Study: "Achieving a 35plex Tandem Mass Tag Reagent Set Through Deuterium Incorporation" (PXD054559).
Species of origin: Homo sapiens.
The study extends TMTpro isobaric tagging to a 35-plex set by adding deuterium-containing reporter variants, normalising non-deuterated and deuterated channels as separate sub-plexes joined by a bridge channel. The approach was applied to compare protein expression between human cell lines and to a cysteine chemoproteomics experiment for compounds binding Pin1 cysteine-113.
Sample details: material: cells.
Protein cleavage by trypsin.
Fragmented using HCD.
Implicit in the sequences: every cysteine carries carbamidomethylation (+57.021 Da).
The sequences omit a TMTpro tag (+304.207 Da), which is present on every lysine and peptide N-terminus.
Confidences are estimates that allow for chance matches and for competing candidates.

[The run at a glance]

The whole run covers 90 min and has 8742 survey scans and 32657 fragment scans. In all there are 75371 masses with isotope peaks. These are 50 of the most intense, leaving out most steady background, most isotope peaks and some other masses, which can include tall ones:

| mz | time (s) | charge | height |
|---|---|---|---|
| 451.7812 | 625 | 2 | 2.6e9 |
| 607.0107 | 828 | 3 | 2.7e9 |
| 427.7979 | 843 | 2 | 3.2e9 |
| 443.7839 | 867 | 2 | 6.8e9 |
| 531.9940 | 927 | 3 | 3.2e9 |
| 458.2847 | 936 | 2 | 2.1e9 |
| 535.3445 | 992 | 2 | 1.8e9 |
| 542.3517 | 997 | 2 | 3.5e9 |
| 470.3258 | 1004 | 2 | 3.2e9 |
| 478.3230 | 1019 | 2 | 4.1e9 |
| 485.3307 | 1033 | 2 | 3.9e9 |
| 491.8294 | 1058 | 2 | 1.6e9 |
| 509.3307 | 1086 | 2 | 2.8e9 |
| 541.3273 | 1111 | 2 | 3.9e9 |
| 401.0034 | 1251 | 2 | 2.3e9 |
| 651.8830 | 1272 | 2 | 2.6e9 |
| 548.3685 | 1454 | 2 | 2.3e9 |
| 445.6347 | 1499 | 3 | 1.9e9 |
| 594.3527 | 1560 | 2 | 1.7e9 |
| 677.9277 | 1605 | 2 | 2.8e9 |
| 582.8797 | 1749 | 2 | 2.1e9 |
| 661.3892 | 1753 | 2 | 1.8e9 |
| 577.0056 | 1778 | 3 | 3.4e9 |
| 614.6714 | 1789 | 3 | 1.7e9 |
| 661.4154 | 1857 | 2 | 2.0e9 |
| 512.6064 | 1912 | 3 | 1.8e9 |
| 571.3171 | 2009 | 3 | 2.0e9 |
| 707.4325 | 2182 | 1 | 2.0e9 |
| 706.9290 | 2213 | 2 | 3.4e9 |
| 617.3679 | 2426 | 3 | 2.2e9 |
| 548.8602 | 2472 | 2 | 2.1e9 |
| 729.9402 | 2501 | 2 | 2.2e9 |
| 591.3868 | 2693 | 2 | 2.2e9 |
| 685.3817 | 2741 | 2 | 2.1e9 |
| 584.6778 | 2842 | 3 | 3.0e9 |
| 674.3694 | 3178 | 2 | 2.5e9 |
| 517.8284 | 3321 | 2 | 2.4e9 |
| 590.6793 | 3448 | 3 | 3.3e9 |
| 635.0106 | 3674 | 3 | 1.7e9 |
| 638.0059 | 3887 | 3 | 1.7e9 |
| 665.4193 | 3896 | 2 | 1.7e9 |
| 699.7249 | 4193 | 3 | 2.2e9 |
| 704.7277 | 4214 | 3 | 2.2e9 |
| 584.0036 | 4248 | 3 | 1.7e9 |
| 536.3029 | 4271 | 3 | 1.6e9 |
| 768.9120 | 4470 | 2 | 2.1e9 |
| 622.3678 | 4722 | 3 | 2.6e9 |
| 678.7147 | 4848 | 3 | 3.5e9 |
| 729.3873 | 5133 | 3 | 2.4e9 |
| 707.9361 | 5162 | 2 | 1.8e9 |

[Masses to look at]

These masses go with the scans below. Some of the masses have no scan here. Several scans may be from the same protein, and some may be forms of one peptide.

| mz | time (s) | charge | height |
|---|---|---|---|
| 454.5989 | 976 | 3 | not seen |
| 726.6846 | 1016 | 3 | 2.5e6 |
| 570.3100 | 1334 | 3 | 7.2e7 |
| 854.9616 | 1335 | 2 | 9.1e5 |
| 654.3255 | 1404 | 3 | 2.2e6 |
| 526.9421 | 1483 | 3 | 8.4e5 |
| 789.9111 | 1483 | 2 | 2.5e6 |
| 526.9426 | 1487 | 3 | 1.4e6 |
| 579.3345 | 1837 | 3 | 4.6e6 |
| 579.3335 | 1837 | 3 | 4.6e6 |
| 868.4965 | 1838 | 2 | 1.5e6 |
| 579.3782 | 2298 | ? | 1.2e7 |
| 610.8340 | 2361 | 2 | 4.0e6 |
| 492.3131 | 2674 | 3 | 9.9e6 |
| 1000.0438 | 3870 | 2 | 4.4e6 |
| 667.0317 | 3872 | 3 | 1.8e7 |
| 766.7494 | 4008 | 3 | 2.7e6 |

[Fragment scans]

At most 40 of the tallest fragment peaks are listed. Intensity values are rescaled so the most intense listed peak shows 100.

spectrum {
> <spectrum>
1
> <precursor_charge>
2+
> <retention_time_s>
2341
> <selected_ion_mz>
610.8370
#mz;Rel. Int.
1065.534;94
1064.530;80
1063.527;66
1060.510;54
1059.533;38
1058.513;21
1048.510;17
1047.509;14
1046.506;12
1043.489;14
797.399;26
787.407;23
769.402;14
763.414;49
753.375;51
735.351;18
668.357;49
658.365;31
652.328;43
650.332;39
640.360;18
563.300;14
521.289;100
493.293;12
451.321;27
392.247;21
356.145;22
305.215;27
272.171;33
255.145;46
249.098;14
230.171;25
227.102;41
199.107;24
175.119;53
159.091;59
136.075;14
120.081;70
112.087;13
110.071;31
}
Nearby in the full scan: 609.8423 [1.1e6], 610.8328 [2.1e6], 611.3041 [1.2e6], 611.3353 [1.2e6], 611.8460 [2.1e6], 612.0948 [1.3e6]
Labelled peaks: immonium W at 159.091, y1 at 175.119, b4 at 763.414, y2-NH3 at 255.145, b3 at 650.332, y2 at 272.171, y5 at 658.365, cleaved tag at 305.215, y6 at 787.407, y5-H2O at 640.360, y6-H2O at 769.402, b2 at 563.300, immonium R-NH3 at 112.087
Suggested sequence: EESLWPR
How sure: probable
Runners-up: none
Protein: Integrator complex assembly factor WDR73 (WDR73, Q6P4I2)

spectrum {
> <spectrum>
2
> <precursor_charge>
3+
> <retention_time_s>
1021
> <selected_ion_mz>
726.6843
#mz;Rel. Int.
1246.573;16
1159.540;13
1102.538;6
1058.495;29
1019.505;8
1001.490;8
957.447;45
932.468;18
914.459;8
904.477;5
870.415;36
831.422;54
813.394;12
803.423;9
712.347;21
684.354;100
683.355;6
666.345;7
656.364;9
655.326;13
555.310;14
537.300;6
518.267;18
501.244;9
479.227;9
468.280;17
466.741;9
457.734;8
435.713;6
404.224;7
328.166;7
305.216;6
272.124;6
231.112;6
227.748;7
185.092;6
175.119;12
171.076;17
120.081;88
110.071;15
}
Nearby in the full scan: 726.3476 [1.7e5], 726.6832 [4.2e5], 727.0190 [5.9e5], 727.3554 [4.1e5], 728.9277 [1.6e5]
Labelled peaks: b3 at 684.354, immonium F at 120.081, b4 at 831.422, y9 at 957.447, y8 at 870.415, y10 at 1058.495, y6 at 712.347, y4 at 518.267, b5 at 932.468, b1 at 468.280, y12 at 1246.573, immonium H at 110.071, b2 at 555.310, y5 at 655.326, y11 at 1159.540, y7 at 813.394, y1 at 175.119, a4 at 803.423, y4-NH3 at 501.244, y9++ at 479.227, b6-H2O at 1001.490, b6 at 1019.505, b5-H2O at 914.459, y5++ at 328.166, b3-H2O at 666.345, y3 at 404.224, b7-H2O at 1102.538, y8++ at 435.713, cleaved tag at 305.216, b2-H2O at 537.300, a5 at 904.477
Suggested sequence: YSEFTSTTSGTGHNQTR
How sure: confident
Runners-up: none
Protein: Adhesion G protein-coupled receptor E5 (ADGRE5, P48960)

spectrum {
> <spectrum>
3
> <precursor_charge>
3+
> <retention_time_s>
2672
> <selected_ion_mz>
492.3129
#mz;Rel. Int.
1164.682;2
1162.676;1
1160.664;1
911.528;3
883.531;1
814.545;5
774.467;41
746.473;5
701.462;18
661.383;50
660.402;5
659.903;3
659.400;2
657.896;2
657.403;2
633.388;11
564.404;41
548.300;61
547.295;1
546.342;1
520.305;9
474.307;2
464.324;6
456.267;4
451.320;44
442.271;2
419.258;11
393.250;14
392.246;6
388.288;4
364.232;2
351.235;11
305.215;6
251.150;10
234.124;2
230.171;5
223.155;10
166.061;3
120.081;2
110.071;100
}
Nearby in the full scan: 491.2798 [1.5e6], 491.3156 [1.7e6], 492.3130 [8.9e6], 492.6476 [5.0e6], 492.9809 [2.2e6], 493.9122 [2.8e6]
Labelled peaks: immonium H at 110.071, b2 at 548.300, b3 at 661.383, y1 at 451.320, y2 at 564.404, b4 at 774.467, y3 at 701.462, a3 at 633.388, y3++ at 351.235, b1 at 419.258, internal LH at 251.150, internal LH-CO at 223.155, a2 at 520.305, cleaved tag at 305.215, y4 at 814.545, a4 at 746.473, b5++ at 456.267, b5 at 911.528, internal ILH at 364.232, a5 at 883.531
Suggested sequence: NEILHLK
How sure: likely
Runners-up: NELLHLK, unlikely
The I/L forms fit the peaks equally well.
Protein: Integrator complex assembly factor WDR73 (WDR73, Q6P4I2) (or a close relative)

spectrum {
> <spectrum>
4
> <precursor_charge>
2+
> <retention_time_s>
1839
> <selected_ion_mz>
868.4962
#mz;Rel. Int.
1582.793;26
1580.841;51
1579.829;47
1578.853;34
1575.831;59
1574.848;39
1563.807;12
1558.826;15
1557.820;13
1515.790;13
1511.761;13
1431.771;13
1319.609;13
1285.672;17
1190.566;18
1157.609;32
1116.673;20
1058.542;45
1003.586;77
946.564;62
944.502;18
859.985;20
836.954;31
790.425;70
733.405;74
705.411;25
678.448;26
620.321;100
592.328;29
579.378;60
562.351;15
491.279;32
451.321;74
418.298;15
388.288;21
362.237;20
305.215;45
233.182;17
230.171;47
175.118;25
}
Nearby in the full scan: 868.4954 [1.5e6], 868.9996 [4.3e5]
Labelled peaks: b3 at 620.321, y7 at 1003.586, b4 at 733.405, y1 at 451.321, b5 at 790.425, y6 at 946.564, y2 at 579.378, cleaved tag at 305.215, b8 at 1058.542, b2 at 491.279, b9 at 1157.609, a3 at 592.328, y3 at 678.448, a4 at 705.411, b1 at 362.237, precursor-NH3++ at 859.985, y8 at 1116.673, b7 at 944.502, b10 at 1285.672, y2-NH3 at 562.351
Suggested sequence: GEELGPGNVQK
How sure: confident
Runners-up: none
Protein: Mitochondrial carrier homolog 2 (MTCH2, Q9Y6C9)

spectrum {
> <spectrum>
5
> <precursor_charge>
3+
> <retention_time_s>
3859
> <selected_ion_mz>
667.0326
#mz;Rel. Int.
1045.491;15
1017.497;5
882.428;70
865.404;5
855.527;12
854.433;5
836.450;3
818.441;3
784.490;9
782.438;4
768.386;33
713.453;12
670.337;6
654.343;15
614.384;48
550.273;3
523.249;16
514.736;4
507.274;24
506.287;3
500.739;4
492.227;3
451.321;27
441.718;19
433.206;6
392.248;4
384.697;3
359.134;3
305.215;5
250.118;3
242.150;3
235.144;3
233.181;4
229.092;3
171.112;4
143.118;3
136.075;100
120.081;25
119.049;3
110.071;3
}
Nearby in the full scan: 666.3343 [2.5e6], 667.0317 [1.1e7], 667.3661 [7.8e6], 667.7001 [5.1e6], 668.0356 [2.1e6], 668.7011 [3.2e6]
Labelled peaks: immonium Y at 136.075, b5 at 882.428, y2 at 614.384, b4 at 768.386, y1 at 451.321, immonium F at 120.081, b2 at 507.274, b6 at 1045.491, b3 at 654.343, y3 at 713.453, y5 at 855.527, y4 at 784.490, a5 at 854.433, a6 at 1017.497, b5-NH3 at 865.404, cleaved tag at 305.215, b1 at 392.248, internal VA at 171.112, internal VA-CO at 143.118, internal VAA at 242.150, internal NN at 229.092
Suggested sequence: SDFNNYVAAVYK
How sure: confident
Runners-up: none
Protein: Phospholipid phosphatase 2 (PLPP2, O43688)

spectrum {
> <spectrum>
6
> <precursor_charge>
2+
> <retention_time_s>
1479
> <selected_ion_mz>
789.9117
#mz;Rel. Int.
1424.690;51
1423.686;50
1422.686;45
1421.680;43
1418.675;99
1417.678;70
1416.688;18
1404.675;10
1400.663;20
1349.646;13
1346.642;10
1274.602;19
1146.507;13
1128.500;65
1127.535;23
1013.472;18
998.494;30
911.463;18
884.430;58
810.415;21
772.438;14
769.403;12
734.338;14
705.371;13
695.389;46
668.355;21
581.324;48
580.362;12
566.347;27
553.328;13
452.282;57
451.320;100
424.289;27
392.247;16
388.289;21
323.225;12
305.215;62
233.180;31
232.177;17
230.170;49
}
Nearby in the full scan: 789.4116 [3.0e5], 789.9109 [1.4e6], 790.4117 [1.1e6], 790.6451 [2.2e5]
Labelled peaks: y1 at 451.320, b7 at 1128.500, cleaved tag at 305.215, b5 at 884.430, b1 at 452.282, b2 at 581.324, y3 at 695.389, y6 at 998.494, y2 at 566.347, a1 at 424.289, y7 at 1127.535, y4 at 810.415, b3 at 668.355, y5 at 911.463, b6 at 1013.472, a2 at 553.328, b4 at 769.403
Suggested sequence: FESTDEDK
How sure: confident
Runners-up: none
Protein: Chaperone Ric-8B (RIC8B, Q9NVN3)

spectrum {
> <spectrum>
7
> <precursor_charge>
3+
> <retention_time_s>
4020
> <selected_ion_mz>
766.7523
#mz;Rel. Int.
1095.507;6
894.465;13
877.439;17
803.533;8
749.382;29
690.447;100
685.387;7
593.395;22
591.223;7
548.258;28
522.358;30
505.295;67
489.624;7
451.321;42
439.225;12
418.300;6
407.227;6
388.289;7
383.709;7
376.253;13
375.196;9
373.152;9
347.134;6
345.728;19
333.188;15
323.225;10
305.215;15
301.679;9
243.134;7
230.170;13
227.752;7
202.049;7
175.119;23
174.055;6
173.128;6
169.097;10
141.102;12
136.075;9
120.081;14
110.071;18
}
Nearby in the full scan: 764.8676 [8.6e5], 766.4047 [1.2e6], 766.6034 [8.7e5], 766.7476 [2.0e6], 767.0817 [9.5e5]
Labelled peaks: y4 at 690.447, b2 at 505.295, y1 at 451.321, y2 at 522.358, b4 at 749.382, y3 at 593.395, y4++ at 345.728, b5 at 877.439, cleaved tag at 305.215, b1 at 376.253, internal PA-CO at 141.102, internal PA at 169.097, internal PM(ox)Q at 373.152, y5 at 803.533, internal PM(ox)QW(diox) at 591.223, b4-CH4SO at 685.387, internal LE at 243.134, internal QW(diox) at 347.134, b6 at 1095.507
Suggested sequence: AEPM(ox)QW(diox)ASLELPAAK
How sure: probable
Runners-up: none
Protein: Cysteine and histidine-rich domain-containing protein 1 (CHORDC1, Q9UHD1)

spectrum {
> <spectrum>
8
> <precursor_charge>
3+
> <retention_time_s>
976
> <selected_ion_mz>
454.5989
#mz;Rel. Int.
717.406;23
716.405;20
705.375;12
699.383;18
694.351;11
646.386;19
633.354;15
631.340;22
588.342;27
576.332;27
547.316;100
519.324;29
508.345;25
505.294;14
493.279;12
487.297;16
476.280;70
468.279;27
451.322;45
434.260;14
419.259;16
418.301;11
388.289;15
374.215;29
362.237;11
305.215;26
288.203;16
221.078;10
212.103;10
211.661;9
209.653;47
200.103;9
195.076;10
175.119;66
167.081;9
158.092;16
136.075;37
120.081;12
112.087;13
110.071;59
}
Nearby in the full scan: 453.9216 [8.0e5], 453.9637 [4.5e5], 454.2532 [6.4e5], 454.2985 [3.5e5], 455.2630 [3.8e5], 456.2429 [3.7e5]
Labelled peaks: b3 at 547.316, b2 at 476.280, y1 at 175.119, a3 at 519.324, y3 at 374.215, y5 at 588.342, cleaved tag at 305.215, y6 at 716.405, b4 at 646.386, y6-NH3 at 699.383, y1-NH3 at 158.092, b1 at 419.259, y4 at 487.297, immonium R-NH3 at 112.087, internal AQ at 200.103
Suggested sequence: NGAVQTIAQR
How sure: confident
Runners-up: none
Protein: Small ribosomal subunit protein uS5m (MRPS5, P82675)

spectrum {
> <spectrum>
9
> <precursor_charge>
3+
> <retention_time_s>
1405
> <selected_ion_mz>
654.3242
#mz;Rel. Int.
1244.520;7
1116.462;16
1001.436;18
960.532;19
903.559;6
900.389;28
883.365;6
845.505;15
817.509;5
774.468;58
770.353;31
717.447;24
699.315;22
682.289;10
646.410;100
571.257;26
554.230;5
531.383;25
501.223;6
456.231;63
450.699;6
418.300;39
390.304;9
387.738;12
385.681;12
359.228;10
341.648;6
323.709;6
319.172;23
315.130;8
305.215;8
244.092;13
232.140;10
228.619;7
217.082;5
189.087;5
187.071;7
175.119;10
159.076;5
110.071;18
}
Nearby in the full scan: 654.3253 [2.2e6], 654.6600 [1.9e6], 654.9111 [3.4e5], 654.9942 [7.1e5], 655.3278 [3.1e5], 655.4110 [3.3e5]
Labelled peaks: nothing assigned
Suggested sequence: unknown

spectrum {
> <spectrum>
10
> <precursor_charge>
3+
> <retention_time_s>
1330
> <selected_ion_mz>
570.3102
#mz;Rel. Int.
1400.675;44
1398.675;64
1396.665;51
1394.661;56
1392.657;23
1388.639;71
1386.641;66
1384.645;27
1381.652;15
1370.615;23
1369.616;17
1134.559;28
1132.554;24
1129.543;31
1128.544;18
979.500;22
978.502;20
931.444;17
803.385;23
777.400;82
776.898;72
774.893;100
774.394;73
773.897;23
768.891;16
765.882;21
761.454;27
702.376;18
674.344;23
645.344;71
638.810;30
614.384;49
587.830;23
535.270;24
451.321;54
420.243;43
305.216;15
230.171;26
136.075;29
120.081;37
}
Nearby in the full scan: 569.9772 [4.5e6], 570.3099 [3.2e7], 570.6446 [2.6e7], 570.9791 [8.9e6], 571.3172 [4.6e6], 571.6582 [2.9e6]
Labelled peaks: y7++ at 645.344, y1 at 451.321, y2 at 614.384, b1 at 420.243, immonium F at 120.081, immonium Y at 136.075, y3 at 761.454, b2 at 535.270, b4-NH3 at 803.385, y6++ at 587.830, b3-NH3 at 674.344, b5-NH3 at 931.444, cleaved tag at 305.216
Suggested sequence: DDREQFYK
How sure: confident
Runners-up: none
Protein: Ubiquitin-conjugating enzyme E2 G2 (UBE2G2, P60604)

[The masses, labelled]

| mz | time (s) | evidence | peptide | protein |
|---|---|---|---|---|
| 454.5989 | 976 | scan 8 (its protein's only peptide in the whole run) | NGAVQTIAQR | MRPS5 (rests on one peptide) |
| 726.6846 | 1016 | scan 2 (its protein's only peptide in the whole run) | YSEFTSTTSGTGHNQTR | ADGRE5 (rests on one peptide) |
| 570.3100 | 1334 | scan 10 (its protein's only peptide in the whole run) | DDREQFYK | UBE2G2 (rests on one peptide) |
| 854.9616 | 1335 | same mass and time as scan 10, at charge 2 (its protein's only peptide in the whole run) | DDREQFYK | UBE2G2 (rests on one peptide) |
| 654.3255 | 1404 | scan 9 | unlabelled | - |
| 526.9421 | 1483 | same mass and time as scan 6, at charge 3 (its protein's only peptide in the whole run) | FESTDEDK | RIC8B (rests on one peptide) |
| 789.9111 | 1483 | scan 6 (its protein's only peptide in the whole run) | FESTDEDK | RIC8B (rests on one peptide) |
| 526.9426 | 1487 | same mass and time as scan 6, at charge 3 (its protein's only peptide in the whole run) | FESTDEDK | RIC8B (rests on one peptide) |
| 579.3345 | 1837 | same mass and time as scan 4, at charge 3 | GEELGPGNVQK | MTCH2 |
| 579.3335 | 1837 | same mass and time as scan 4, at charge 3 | GEELGPGNVQK | MTCH2 |
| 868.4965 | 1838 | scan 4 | GEELGPGNVQK | MTCH2 |
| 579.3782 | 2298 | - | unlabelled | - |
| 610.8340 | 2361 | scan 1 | EESLWPR | WDR73 |
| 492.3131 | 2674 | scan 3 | NEILHLK (I or L uncertain) | WDR73 (or a close relative) |
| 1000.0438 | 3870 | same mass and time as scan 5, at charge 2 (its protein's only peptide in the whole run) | SDFNNYVAAVYK | PLPP2 (rests on one peptide) |
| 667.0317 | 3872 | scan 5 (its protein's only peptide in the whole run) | SDFNNYVAAVYK | PLPP2 (rests on one peptide) |
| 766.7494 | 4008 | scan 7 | AEPM(ox)QW(diox)ASLELPAAK | CHORDC1 |

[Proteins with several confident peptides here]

- Scans 1 and 3: 2 peptides of Integrator complex assembly factor WDR73 (WDR73, Q6P4I2). These scans cover residues 49-55 and 132-138 of its 378 residues. 1 of the peptides could also come from a close relative.